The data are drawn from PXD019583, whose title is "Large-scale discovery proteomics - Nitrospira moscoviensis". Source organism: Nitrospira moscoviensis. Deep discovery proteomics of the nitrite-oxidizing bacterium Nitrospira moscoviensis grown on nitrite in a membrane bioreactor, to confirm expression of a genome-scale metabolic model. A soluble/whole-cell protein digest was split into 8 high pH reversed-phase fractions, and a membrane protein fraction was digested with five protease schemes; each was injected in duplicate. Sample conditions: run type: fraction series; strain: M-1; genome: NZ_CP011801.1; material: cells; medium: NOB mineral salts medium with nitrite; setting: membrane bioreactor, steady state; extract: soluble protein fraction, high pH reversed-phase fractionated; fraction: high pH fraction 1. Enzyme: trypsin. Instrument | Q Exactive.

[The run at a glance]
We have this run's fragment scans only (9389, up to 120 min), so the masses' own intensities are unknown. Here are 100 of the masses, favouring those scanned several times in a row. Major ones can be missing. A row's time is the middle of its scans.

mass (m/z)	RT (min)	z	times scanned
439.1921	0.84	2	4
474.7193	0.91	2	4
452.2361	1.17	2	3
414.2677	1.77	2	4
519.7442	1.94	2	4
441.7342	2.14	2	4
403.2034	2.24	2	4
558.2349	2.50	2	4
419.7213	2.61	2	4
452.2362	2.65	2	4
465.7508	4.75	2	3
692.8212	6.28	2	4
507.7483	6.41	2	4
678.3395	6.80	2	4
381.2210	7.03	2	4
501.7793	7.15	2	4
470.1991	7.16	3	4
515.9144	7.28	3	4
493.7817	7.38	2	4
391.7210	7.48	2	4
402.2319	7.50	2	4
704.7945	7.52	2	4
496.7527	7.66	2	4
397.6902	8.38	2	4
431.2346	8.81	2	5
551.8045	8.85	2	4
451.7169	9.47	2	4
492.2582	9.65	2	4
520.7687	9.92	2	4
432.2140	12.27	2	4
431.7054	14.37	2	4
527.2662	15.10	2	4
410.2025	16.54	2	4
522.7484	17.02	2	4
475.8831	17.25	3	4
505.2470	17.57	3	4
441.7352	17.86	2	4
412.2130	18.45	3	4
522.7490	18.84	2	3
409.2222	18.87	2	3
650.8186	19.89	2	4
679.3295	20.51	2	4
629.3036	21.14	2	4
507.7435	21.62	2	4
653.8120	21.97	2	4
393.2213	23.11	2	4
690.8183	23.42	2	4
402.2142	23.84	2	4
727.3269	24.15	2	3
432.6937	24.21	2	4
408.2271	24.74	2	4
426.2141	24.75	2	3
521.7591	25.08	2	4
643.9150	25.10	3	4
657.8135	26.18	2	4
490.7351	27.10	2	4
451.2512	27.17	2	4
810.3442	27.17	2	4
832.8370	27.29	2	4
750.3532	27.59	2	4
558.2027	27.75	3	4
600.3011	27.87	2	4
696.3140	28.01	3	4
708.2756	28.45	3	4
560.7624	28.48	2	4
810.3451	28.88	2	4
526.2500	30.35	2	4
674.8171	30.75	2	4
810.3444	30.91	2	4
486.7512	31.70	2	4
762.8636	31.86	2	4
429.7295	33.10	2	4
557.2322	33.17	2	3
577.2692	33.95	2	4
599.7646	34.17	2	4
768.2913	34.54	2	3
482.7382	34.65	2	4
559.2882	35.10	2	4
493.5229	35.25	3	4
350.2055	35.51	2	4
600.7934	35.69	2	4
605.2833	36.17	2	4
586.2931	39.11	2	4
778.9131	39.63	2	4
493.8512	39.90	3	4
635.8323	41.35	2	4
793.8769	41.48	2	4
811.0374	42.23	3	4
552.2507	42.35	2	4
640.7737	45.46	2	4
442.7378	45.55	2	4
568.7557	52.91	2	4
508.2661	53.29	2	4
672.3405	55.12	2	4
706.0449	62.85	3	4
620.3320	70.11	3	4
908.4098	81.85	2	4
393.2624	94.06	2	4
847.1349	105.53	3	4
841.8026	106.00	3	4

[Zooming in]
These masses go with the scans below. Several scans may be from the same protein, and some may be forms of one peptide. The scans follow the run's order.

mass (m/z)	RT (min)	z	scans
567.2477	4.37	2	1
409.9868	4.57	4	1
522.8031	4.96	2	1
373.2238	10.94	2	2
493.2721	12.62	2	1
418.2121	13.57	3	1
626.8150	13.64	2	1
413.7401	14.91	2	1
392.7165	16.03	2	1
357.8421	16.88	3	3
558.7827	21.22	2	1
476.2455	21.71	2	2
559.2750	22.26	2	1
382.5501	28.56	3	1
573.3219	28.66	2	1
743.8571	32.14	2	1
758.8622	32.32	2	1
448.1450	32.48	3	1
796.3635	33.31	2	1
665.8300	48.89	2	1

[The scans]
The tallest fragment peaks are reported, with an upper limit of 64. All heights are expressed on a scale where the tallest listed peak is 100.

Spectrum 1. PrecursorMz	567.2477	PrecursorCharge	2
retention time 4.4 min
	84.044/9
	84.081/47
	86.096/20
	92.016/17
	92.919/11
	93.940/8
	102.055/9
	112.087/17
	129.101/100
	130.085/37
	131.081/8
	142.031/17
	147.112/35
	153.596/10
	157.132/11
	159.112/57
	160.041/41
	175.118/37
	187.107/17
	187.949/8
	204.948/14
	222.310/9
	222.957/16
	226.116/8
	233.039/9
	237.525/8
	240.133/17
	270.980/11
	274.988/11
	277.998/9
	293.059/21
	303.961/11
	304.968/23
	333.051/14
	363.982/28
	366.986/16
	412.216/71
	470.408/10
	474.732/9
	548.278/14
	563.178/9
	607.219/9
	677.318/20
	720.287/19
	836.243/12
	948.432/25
Hits: no peptide assigned

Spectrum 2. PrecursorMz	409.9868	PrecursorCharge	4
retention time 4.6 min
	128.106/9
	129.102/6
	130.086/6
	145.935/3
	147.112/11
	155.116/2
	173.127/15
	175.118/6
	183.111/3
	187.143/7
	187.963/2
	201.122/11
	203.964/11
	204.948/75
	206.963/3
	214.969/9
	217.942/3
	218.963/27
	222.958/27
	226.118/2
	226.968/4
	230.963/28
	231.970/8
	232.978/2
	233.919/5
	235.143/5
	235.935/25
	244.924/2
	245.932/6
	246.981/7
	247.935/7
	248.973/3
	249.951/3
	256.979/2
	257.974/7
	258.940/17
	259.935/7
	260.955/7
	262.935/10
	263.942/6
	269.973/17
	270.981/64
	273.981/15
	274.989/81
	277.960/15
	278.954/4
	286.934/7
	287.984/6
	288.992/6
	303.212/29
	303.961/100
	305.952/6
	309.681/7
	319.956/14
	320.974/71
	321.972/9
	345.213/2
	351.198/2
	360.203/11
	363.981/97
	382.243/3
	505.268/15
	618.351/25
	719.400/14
Hits: no peptide assigned

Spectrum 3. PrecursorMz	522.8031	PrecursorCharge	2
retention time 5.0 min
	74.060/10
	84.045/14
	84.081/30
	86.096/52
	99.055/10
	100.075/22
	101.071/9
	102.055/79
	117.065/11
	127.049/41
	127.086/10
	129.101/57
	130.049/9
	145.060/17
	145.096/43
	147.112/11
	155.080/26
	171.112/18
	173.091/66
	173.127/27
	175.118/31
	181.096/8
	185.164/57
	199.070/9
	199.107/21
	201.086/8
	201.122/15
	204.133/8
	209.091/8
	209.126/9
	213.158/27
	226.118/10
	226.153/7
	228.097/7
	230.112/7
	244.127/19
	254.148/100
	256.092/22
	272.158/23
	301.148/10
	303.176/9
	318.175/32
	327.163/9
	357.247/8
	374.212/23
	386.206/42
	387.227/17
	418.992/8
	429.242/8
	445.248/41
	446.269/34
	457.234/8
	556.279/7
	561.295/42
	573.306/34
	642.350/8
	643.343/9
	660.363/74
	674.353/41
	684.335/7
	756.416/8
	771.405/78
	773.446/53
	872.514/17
Hits:
* ATVIVDKNGK (high)
Protein: Peroxiredoxin (bcp2, A0A0K2GIB3)
What each peak is: 74.06 = imm. T, 84.08 = imm. K-NH3, 86.10 = imm. L/I, 129.10 = y1-H2O+, 145.10 = a2+, 147.11 = y1+, 155.08 = b2-H2O+, 173.09 = b2+, 173.13 = int TV-CO, 185.16 = int VI-CO, 201.12 = int TV, 204.13 = y2+, 213.16 = int VI, 244.13 = int DK, 254.15 = b3-H2O+, 272.16 = b3+, 301.15 = y3-NH3+, 318.18 = y3+, 387.23 = y7++, 429.24 = y4-NH3+, 446.27 = y4+, 457.23 = int VDKN, 561.30 = y5+, 642.35 = y6-H2O+, 643.34 = y6-NH3+, 660.36 = y6+, 756.42 = y7-NH3+, 773.45 = y7+, 872.51 = y8+
Looks chimeric with: GSEPTQAAQR/2 at m/z 522.75, with 145.06 = b2+, 175.12 = y1+, 303.18 = y2+, 374.21 = y3+, 445.25 = y4+, 573.31 = y5+, 674.35 = y6+, 771.41 = y7+

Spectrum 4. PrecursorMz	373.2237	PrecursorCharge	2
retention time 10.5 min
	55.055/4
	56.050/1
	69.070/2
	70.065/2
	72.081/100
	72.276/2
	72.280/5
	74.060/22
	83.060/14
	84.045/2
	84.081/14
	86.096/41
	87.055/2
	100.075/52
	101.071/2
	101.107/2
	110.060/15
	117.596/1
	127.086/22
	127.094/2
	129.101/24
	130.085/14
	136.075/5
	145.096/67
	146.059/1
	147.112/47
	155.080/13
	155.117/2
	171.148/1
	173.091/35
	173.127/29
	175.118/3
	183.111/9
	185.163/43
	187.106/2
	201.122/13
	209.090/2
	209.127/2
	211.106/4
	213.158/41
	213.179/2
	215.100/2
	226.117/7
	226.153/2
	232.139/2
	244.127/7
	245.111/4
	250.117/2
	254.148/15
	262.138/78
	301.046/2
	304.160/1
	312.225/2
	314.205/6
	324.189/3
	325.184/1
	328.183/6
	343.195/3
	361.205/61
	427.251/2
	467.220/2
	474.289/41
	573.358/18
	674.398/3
Compared with scan 3, the neutral mass is about 299.16 Da lighter. Shared peaks include that scan's b2+ and y1+. Moved by the same mass: that scan's y5+ to 262.14 (y2+ here), y6+ to 361.21 (y3+ here), y7+ to 474.29 (y4+ here), y8+ to 573.36 (y5+ here).
Hits:
* ATVIVDK (high)
Protein: Peroxiredoxin (bcp2, A0A0K2GIB3)
What each peak is: 72.08 = imm. V, 74.06 = imm. T, 84.08 = imm. K-NH3, 86.10 = imm. L/I, 101.11 = imm. K, 129.10 = y1-H2O+, 130.09 = y1-NH3+, 145.10 = a2+, 147.11 = y1+, 155.08 = b2-H2O+, 173.09 = b2+, 173.13 = int TV-CO, 183.11 = int TV-H2O, 185.16 = int VI-CO, 187.11 = int VD-CO, 201.12 = int TV, 213.16 = int VI, 215.10 = int VD, 244.13 = y2-H2O+, 245.11 = y2-NH3+, 254.15 = b3-H2O+, 262.14 = y2+, 312.23 = int VIV, 314.21 = int TVI, 328.18 = int IVD, 343.20 = y3-H2O+, 361.21 = y3+, 427.25 = int VIVD, 474.29 = y4+, 573.36 = y5+, 674.40 = y6+

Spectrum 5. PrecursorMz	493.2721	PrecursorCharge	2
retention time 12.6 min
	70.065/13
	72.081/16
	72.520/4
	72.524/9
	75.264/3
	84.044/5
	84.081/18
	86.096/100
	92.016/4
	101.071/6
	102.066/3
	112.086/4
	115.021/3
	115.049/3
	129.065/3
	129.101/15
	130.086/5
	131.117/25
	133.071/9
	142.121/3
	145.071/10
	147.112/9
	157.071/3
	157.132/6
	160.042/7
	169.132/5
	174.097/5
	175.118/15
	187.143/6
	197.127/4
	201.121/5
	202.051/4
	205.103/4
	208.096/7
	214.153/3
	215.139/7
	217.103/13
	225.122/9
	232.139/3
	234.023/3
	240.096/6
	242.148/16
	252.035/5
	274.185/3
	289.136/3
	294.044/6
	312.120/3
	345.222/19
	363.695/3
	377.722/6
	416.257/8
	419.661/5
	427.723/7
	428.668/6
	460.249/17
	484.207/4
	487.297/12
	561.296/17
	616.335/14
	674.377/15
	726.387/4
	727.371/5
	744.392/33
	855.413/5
Hits:
* LQQEAAAVR (high)
Protein: Putative transmembrane signal transduction receptor and sigma-54 dependent response regulator (NITMOv2_0792, A0A0K2G9E2)
What each peak is: 72.08 = imm. V, 84.04 = imm. E-H2O, 86.10 = imm. L/I, 101.07 = imm. Q, 112.09 = imm. R-NH3, 175.12 = y1+, 214.15 = a2+, 225.12 = b2-NH3+, 242.15 = b2+, 274.19 = y2+, 345.22 = y3+, 363.70 = y7-H2O++, 416.26 = y4+, 427.72 = y8-H2O++, 487.30 = y5+, 616.34 = y6+, 726.39 = y7-H2O+, 727.37 = y7-NH3+, 744.39 = y7+

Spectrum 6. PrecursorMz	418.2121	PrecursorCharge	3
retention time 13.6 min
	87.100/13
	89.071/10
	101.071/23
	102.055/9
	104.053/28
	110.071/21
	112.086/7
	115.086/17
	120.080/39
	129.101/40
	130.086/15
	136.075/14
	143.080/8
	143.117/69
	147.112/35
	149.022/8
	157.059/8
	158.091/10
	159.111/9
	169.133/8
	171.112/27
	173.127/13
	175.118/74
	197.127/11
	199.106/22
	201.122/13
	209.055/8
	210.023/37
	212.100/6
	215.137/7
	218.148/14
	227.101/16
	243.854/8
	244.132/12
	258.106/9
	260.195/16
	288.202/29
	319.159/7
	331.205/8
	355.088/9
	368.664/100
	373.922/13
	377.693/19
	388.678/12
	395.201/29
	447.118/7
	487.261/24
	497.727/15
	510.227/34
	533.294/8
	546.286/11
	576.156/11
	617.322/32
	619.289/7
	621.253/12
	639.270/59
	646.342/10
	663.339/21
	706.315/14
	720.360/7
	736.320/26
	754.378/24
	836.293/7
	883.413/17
Hits:
* VAAQEHAEEIR (high)
Protein: tRNA (guanine-N(1)-)-methyltransferase (trmD, A0A0K2GH73)
What each peak is: 101.07 = imm. Q, 102.06 = imm. E, 110.07 = imm. H, 112.09 = imm. R-NH3, 143.12 = a2+, 158.09 = y1-NH3+, 171.11 = b2+, 175.12 = y1+, 288.20 = y2+, 377.69 = y6++, 497.73 = y8-NH3++, 546.29 = y4+, 617.32 = y5+, 754.38 = y6+, 883.41 = y7+
Looks chimeric with: VPEDGYR/2 at m/z 418.20, with 197.13 = b2+, 395.20 = y3+, 510.23 = y4+, 639.27 = y5+, 736.32 = y6+

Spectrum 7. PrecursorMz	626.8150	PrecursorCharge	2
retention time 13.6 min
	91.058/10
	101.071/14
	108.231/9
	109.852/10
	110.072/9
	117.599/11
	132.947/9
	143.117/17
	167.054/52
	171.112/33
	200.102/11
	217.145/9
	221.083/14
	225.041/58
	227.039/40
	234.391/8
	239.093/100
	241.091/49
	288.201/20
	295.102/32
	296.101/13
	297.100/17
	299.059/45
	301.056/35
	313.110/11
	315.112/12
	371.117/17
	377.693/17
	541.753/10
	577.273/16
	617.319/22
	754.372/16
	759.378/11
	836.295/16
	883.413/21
Same neutral mass as scan 6, at another charge and at about the same time. Shared peaks include scan 6's b2+, y2+, y5+, y6+, y6++ and y7+.
Hits:
* VAAQEHAEEIR (high)
Protein: tRNA (guanine-N(1)-)-methyltransferase (trmD, A0A0K2GH73)
What each peak is: 101.07 = imm. Q, 110.07 = imm. H, 143.12 = a2+, 171.11 = b2+, 288.20 = y2+, 377.69 = y6++, 541.75 = y9++, 577.27 = y10++, 617.32 = y5+, 754.37 = y6+, 883.41 = y7+

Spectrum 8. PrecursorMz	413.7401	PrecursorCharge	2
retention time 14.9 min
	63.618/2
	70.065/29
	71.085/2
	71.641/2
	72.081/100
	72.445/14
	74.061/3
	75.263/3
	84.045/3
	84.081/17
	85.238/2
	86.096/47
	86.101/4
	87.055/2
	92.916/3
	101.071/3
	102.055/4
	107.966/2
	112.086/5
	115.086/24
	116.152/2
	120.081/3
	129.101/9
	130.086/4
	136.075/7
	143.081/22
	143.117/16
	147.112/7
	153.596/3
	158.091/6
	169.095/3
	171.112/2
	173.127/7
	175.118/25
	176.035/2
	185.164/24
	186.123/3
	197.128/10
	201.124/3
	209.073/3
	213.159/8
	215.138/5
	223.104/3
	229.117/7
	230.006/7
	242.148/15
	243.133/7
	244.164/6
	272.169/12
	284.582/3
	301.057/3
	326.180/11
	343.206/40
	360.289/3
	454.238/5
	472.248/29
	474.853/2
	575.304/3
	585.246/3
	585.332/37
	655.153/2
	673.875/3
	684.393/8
Hits:
* AAVIEPAR (high)
Protein: Putative transmembrane signal transduction receptor and sigma-54 dependent response regulator (NITMOv2_0792, A0A0K2G9E2)
What each peak is: 70.07 = imm. P, 72.08 = imm. V, 84.05 = imm. E-H2O, 86.10 = imm. L/I, 102.06 = imm. E, 112.09 = imm. R-NH3, 115.09 = a2+, 143.08 = b2+, 143.12 = int AV-CO, 158.09 = y1-NH3+, 169.10 = int PA, 171.11 = int AV, 175.12 = y1+, 185.16 = int VI-CO, 213.16 = int VI, 215.14 = int IE-CO, 242.15 = b3+, 243.13 = int IE, 326.18 = y3-NH3+, 343.21 = y3+, 454.24 = y4-H2O+, 472.25 = y4+, 585.33 = y5+, 684.39 = y6+

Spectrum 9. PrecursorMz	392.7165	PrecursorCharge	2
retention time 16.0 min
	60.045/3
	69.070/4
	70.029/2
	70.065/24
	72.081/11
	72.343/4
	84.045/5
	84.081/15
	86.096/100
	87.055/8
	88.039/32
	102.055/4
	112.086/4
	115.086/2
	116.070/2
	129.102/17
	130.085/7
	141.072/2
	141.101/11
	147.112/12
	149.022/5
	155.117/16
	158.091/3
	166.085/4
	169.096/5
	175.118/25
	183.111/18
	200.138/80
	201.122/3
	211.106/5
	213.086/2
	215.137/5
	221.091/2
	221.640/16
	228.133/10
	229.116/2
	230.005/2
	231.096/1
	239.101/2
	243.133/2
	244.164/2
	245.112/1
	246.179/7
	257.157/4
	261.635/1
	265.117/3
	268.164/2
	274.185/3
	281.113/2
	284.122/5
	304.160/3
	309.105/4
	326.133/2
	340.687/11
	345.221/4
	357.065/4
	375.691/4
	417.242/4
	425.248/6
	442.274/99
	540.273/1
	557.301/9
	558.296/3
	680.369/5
Hits:
* NIDPAVR (high)
Protein: Glutamyl-tRNA reductase (hemA, A0A0K2GC53)
What each peak is: 70.07 = imm. P, 72.08 = imm. V, 86.10 = imm. L/I, 87.06 = a1+, 88.04 = imm. D, 112.09 = imm. R-NH3, 141.10 = int PA-CO, 158.09 = y1-NH3+, 169.10 = int PA, 175.12 = y1+, 200.14 = a2+, 201.12 = int ID-CO, 211.11 = b2-NH3+, 213.09 = int DP, 221.64 = y4++, 228.13 = b2+, 229.12 = int ID, 257.16 = y2-NH3+, 268.16 = int PAV, 274.19 = y2+, 284.12 = int DPA, 326.13 = b3-NH3+, 345.22 = y3+, 425.25 = y4-NH3+, 442.27 = y4+, 540.27 = y5-NH3+, 557.30 = y5+

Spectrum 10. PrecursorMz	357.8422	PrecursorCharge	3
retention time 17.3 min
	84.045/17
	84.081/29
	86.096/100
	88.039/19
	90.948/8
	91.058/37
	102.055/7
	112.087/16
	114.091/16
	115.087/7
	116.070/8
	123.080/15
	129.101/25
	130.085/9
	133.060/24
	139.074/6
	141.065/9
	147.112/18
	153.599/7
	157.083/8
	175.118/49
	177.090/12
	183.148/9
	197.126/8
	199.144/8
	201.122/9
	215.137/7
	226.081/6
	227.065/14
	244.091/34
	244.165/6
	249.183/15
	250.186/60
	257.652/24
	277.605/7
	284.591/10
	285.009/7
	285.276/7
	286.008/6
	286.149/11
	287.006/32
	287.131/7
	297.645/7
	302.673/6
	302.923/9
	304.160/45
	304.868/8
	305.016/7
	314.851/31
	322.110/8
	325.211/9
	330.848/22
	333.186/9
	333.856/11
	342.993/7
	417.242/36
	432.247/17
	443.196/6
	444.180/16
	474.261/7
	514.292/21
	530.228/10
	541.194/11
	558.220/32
Hits:
* DGRDNPLER (high)
Protein: Peptidyl-prolyl cis-trans isomerase (ppiB, A0A0K2GAE0)
What each peak is: 84.05 = imm. E-H2O, 86.10 = imm. L/I, 88.04 = a1+, 102.06 = imm. E, 112.09 = imm. R-NH3, 175.12 = y1+, 257.65 = y4++, 286.15 = y2-H2O+, 287.13 = y2-NH3+, 304.16 = y2+, 417.24 = y3+, 443.20 = int GRDN, 444.18 = b4+, 514.29 = y4+, 530.23 = a5+, 541.19 = b5-NH3+, 558.22 = b5+

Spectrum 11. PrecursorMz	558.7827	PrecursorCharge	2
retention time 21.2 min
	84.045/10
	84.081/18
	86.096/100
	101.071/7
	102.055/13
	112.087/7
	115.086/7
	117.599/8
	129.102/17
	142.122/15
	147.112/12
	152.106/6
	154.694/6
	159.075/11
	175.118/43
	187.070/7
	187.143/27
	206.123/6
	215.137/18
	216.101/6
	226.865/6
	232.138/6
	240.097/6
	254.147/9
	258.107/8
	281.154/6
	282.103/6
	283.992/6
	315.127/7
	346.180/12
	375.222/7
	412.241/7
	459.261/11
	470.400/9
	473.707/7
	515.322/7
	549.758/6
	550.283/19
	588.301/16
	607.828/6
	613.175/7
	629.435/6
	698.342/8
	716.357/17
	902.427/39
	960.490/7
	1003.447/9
Hits:
* LTGEQEINGR (high)
Protein: Putative DNA mismatch repair protein, MutS family (NITMOv2_1078, A0A0K2G9H6)
What each peak is: 84.05 = imm. E-H2O, 86.10 = imm. L/I, 101.07 = imm. Q, 102.06 = imm. E, 112.09 = imm. R-NH3, 159.08 = int TG, 175.12 = y1+, 187.07 = int GE, 187.14 = a2+, 215.14 = b2+, 232.14 = y2+, 240.10 = int EQ-H2O, 254.15 = b3-H2O+, 258.11 = int EQ, 315.13 = int GEQ, 346.18 = y3+, 459.26 = y4+, 588.30 = y5+, 698.34 = y6-H2O+, 716.36 = y6+, 902.43 = y8+

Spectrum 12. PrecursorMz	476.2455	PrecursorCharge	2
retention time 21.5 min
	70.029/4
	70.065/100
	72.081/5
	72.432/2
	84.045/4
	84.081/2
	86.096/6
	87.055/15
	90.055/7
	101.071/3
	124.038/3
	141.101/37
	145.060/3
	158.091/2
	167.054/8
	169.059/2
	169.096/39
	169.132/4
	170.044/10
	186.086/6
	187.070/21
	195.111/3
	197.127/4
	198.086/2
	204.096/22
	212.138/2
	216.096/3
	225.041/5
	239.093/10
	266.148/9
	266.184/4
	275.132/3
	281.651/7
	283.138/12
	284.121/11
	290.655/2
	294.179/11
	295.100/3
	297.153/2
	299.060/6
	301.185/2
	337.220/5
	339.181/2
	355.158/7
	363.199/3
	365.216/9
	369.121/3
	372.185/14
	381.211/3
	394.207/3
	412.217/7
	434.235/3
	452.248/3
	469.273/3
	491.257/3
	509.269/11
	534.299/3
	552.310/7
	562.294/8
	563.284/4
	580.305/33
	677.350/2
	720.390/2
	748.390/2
Hits:
* APPVSQPANA (high)
Protein: HEAT repeat domain-containing protein (NITMOv2_1179, A0A0K2G9J4)
What each peak is: 70.07 = imm. P, 72.08 = imm. V, 84.05 = imm. Q-NH3, 87.06 = imm. N, 90.06 = y1+, 101.07 = imm. Q, 141.10 = a2+, 169.10 = b2+, 169.13 = int PV-CO, 186.09 = y2-H2O+, 187.07 = y2-NH3+, 195.11 = int PP, 197.13 = int PV, 198.09 = int SQ-H2O, 204.10 = y2+, 216.10 = int SQ, 266.15 = b3+, 275.13 = y3+, 283.14 = int PAN, 294.18 = int PPV, 297.15 = int QPA, 337.22 = a4+, 355.16 = y4-NH3+, 365.22 = b4+, 372.19 = y4+, 381.21 = int PPVS, 412.22 = int PVSQ, 434.24 = b5-H2O+, 452.25 = b5+, 509.27 = int PPVSQ, 552.31 = a6+, 562.29 = b6-H2O+, 563.28 = b6-NH3+, 580.31 = b6+, 748.39 = b8+

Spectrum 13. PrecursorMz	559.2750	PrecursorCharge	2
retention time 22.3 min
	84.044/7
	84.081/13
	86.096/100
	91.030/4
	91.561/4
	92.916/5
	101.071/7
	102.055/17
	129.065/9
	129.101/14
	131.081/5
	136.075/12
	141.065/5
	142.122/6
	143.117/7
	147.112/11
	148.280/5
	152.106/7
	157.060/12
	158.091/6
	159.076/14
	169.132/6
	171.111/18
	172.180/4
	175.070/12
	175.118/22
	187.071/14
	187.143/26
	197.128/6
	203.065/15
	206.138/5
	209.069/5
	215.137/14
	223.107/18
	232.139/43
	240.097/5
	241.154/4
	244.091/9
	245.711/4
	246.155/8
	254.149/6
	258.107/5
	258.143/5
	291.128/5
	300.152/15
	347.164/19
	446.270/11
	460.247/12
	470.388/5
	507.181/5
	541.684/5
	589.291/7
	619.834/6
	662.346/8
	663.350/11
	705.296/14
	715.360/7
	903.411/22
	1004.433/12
Relative to scan 11, the neutral mass is about 0.98 Da heavier. Shared peaks include scan 11's b2+, y1+ and y2+. Shifted by that mass: scan 11's y3+ to 347.16, y4+ to 460.25, y5+ to 589.29, y8+ to 903.41.
Hits:
* LTGEQEIN(deam)GR (high)
Protein: Putative DNA mismatch repair protein, MutS family (NITMOv2_1078, A0A0K2G9H6)
What each peak is: 84.04 = imm. E-H2O, 86.10 = imm. L/I, 101.07 = imm. Q, 102.06 = imm. E, 131.08 = int TG-CO, 141.07 = int TG-H2O, 158.09 = y1-NH3+, 159.08 = int TG, 175.12 = y1+, 187.07 = int GE, 187.14 = a2+, 197.13 = b2-H2O+, 215.14 = b2+, 232.14 = y2+, 240.10 = int EQ-H2O, 254.15 = b3-H2O+, 258.11 = int EQ, 347.16 = y3+, 460.25 = y4+, 589.29 = y5+, 903.41 = y8+

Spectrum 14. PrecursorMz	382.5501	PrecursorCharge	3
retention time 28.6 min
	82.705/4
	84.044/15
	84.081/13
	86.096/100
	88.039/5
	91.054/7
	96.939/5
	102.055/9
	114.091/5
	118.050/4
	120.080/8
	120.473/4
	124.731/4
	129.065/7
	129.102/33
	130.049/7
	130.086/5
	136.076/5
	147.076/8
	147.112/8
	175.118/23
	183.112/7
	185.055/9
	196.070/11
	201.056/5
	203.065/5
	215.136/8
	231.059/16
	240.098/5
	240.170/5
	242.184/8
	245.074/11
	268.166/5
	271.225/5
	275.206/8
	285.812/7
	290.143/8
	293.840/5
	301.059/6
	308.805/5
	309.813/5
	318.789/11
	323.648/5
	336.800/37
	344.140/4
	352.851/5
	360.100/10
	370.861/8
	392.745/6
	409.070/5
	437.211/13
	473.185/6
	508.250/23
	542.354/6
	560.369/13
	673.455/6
Hits:
* LDDEIATIKK (high)
Protein: HTH HARE-type domain-containing protein (NITMOv2_0042, A0A0K2G697)
What each peak is: 84.04 = imm. E-H2O, 84.08 = imm. K-NH3, 86.10 = imm. L/I, 88.04 = imm. D, 102.06 = imm. E, 129.10 = y1-H2O+, 130.09 = y1-NH3+, 147.11 = y1+, 275.21 = y2+, 344.14 = b3+, 360.10 = int DDE, 392.75 = y7-H2O++, 473.19 = b4+, 542.35 = y5-H2O+, 560.37 = y5+, 673.46 = y6+

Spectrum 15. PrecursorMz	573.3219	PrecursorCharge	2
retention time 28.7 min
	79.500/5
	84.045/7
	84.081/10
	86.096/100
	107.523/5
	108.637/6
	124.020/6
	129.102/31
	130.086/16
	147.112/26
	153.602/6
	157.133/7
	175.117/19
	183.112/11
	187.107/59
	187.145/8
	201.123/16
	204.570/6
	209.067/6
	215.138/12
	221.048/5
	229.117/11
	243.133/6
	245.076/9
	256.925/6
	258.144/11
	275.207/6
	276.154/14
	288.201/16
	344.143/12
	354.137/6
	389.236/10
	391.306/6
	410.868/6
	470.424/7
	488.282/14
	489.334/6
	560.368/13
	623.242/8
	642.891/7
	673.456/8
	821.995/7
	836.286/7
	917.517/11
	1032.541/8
The same neutral mass as scan 14, in a different charge state and at about the same time. The peaks in common include that scan's b3+, y1+, y2+, y5+ and y6+.
Hits:
* LDDEIATIKK (high)
Protein: HTH HARE-type domain-containing protein (NITMOv2_0042, A0A0K2G697)
What each peak is: 84.05 = imm. E-H2O, 84.08 = imm. K-NH3, 86.10 = imm. L/I, 129.10 = y1-H2O+, 130.09 = y1-NH3+, 147.11 = y1+, 201.12 = a2+, 215.14 = int TI, 229.12 = b2+, 243.13 = int EI, 245.08 = int DE, 275.21 = y2+, 344.14 = b3+, 489.33 = y4+, 560.37 = y5+, 673.46 = y6+, 917.52 = y8+, 1032.54 = y9+

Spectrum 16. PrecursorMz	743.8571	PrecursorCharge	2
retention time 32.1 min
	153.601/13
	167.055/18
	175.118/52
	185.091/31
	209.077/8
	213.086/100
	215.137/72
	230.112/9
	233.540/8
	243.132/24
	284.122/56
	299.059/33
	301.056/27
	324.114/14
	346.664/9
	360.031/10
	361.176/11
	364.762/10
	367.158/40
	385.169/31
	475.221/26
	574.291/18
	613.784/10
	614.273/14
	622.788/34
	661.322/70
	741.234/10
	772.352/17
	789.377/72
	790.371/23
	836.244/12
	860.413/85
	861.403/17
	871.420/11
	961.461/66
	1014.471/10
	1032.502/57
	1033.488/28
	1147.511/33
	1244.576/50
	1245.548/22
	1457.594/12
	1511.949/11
Hits:
* LEPDATAQSVNADR (high)
Protein: Bifunctional NAD(P)H-hydrate repair enzyme (nnr, A0A0K2GIS6)
What each peak is: 175.12 = y1+, 185.09 = int PD-CO, 213.09 = int PD, 215.14 = a2+, 243.13 = b2+, 284.12 = int PDA, 361.18 = y3+, 385.17 = int PDAT, 475.22 = y4+, 574.29 = y5+, 613.78 = y12-H2O++, 614.27 = y12-NH3++, 622.79 = y12++, 661.32 = y6+, 772.35 = y7-NH3+, 789.38 = y7+, 860.41 = y8+, 961.46 = y9+, 1032.50 = y10+, 1147.51 = y11+, 1244.58 = y12+

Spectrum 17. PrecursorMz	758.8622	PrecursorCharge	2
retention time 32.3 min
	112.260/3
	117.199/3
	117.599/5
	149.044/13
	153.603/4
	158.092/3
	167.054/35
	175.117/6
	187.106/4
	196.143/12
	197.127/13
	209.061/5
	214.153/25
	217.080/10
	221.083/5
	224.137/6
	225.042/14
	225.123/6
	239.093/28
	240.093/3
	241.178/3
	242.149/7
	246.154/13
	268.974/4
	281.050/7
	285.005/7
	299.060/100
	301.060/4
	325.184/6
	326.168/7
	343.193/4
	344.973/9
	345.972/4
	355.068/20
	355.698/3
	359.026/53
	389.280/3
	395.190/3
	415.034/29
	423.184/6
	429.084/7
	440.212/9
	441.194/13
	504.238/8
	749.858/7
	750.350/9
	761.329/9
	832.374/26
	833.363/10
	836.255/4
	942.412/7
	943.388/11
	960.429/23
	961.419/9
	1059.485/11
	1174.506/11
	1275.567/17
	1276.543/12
Hits:
* QLTDVQAQEEEAR (high)
Protein: Putative transmembrane signal transduction receptor and sigma-54 dependent response regulator (NITMOv2_0792, A0A0K2G9E2)
What each peak is: 158.09 = y1-NH3+, 175.12 = y1+, 214.15 = a2+, 224.14 = b2-H2O+, 225.12 = b2-NH3+, 242.15 = b2+, 246.15 = y2+, 325.18 = b3-H2O+, 326.17 = b3-NH3+, 343.19 = b3+, 440.21 = b4-H2O+, 441.19 = b4-NH3+, 504.24 = y4+, 749.86 = precursor-H2O++, 750.35 = precursor-NH3++, 761.33 = y6+, 832.37 = y7+, 942.41 = y8-H2O+, 943.39 = y8-NH3+, 960.43 = y8+, 1059.49 = y9+, 1174.51 = y10+, 1275.57 = y11+

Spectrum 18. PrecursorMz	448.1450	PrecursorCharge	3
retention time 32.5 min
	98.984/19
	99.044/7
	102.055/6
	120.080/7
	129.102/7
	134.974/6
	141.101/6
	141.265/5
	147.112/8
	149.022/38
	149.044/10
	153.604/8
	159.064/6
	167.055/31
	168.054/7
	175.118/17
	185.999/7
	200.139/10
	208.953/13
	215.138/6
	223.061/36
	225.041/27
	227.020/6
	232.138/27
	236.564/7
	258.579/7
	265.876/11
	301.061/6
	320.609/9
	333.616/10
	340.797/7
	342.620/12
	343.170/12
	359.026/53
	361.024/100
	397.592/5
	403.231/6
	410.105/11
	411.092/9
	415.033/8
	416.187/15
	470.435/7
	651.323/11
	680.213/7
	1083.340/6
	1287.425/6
Hits: none found

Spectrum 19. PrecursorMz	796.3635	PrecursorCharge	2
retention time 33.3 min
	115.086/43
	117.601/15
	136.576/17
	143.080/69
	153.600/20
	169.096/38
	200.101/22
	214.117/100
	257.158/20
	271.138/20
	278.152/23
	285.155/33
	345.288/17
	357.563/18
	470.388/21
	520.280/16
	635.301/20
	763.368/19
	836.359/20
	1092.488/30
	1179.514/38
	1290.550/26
Hits:
* AAAAQSAEEQDELMK (high)
Protein: Putative transmembrane signal transduction receptor and sigma-54 dependent response regulator (NITMOv2_0792, A0A0K2G9E2)
What each peak is: 115.09 = a2+, 143.08 = b2+, 200.10 = int AQ, 214.12 = b3+, 257.16 = a4+, 271.14 = int AAQ, 278.15 = y2+, 285.16 = b4+, 520.28 = y4+, 635.30 = y5+, 763.37 = y6+, 1092.49 = y9+, 1179.51 = y10+, 1290.55 = y11-NH3+

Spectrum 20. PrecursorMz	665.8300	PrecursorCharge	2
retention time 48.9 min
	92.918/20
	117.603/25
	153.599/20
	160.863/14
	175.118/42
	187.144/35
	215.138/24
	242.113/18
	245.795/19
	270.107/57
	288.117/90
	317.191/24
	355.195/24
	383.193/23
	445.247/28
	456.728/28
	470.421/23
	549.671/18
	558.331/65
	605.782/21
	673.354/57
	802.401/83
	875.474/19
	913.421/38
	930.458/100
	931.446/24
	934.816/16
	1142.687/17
Hits:
* ADTLQEDLQAAR (high)
Protein: Putative transmembrane signal transduction receptor and sigma-54 dependent response regulator (NITMOv2_0792, A0A0K2G9E2)
What each peak is: 175.12 = y1+, 187.14 = int TL-CO, 215.14 = int TL, 270.11 = b3-H2O+, 288.12 = b3+, 317.19 = y3+, 383.19 = b4-H2O+, 445.25 = y4+, 456.73 = y8-H2O++, 558.33 = y5+, 673.35 = y6+, 802.40 = y7+, 930.46 = y8+

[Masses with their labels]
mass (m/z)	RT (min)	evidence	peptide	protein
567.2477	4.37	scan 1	unknown	-
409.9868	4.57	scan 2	unknown	-
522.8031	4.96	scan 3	ATVIVDKNGK	bcp2
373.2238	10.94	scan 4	ATVIVDK	bcp2
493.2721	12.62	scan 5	LQQEAAAVR	Putative transmembrane signal transduction receptor and sigma-54 dependent response regulator (A0A0K2G9E2)
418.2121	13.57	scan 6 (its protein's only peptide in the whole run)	VAAQEHAEEIR	trmD (rests on one peptide)
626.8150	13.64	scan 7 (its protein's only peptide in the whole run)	VAAQEHAEEIR	trmD (rests on one peptide)
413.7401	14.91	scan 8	AAVIEPAR	Putative transmembrane signal transduction receptor and sigma-54 dependent response regulator (A0A0K2G9E2)
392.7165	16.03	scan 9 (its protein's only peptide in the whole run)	NIDPAVR	hemA (rests on one peptide)
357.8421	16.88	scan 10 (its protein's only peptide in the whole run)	DGRDNPLER	ppiB (rests on one peptide)
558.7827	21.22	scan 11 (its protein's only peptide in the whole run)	LTGEQEINGR	Putative DNA mismatch repair protein, MutS family (A0A0K2G9H6) (rests on one peptide)
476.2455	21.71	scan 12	APPVSQPANA	HEAT repeat domain-containing protein (A0A0K2G9J4)
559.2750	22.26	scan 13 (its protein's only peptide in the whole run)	LTGEQEIN(deam)GR	Putative DNA mismatch repair protein, MutS family (A0A0K2G9H6) (rests on one peptide)
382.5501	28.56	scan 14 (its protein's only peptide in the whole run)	LDDEIATIKK	HTH HARE-type domain-containing protein (A0A0K2G697) (rests on one peptide)
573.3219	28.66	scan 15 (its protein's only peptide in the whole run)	LDDEIATIKK	HTH HARE-type domain-containing protein (A0A0K2G697) (rests on one peptide)
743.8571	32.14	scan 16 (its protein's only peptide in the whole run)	LEPDATAQSVNADR	nnr (rests on one peptide)
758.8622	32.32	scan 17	QLTDVQAQEEEAR	Putative transmembrane signal transduction receptor and sigma-54 dependent response regulator (A0A0K2G9E2)
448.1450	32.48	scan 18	unknown	-
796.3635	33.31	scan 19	AAAAQSAEEQDELMK	Putative transmembrane signal transduction receptor and sigma-54 dependent response regulator (A0A0K2G9E2)
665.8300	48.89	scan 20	ADTLQEDLQAAR	Putative transmembrane signal transduction receptor and sigma-54 dependent response regulator (A0A0K2G9E2)

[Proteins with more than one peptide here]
- Scans 3 and 4: 2 peptides of Peroxiredoxin (bcp2, A0A0K2GIB3). These scans cover residues 121-130 of its 156 residues.
- Scans 5, 8, 17, 19 and 20: 5 peptides of Putative transmembrane signal transduction receptor and sigma-54 dependent response regulator (NITMOv2_0792, A0A0K2G9E2). These scans cover residues 359-367, 377-403, 411-423 and 438-445 of its 846 residues.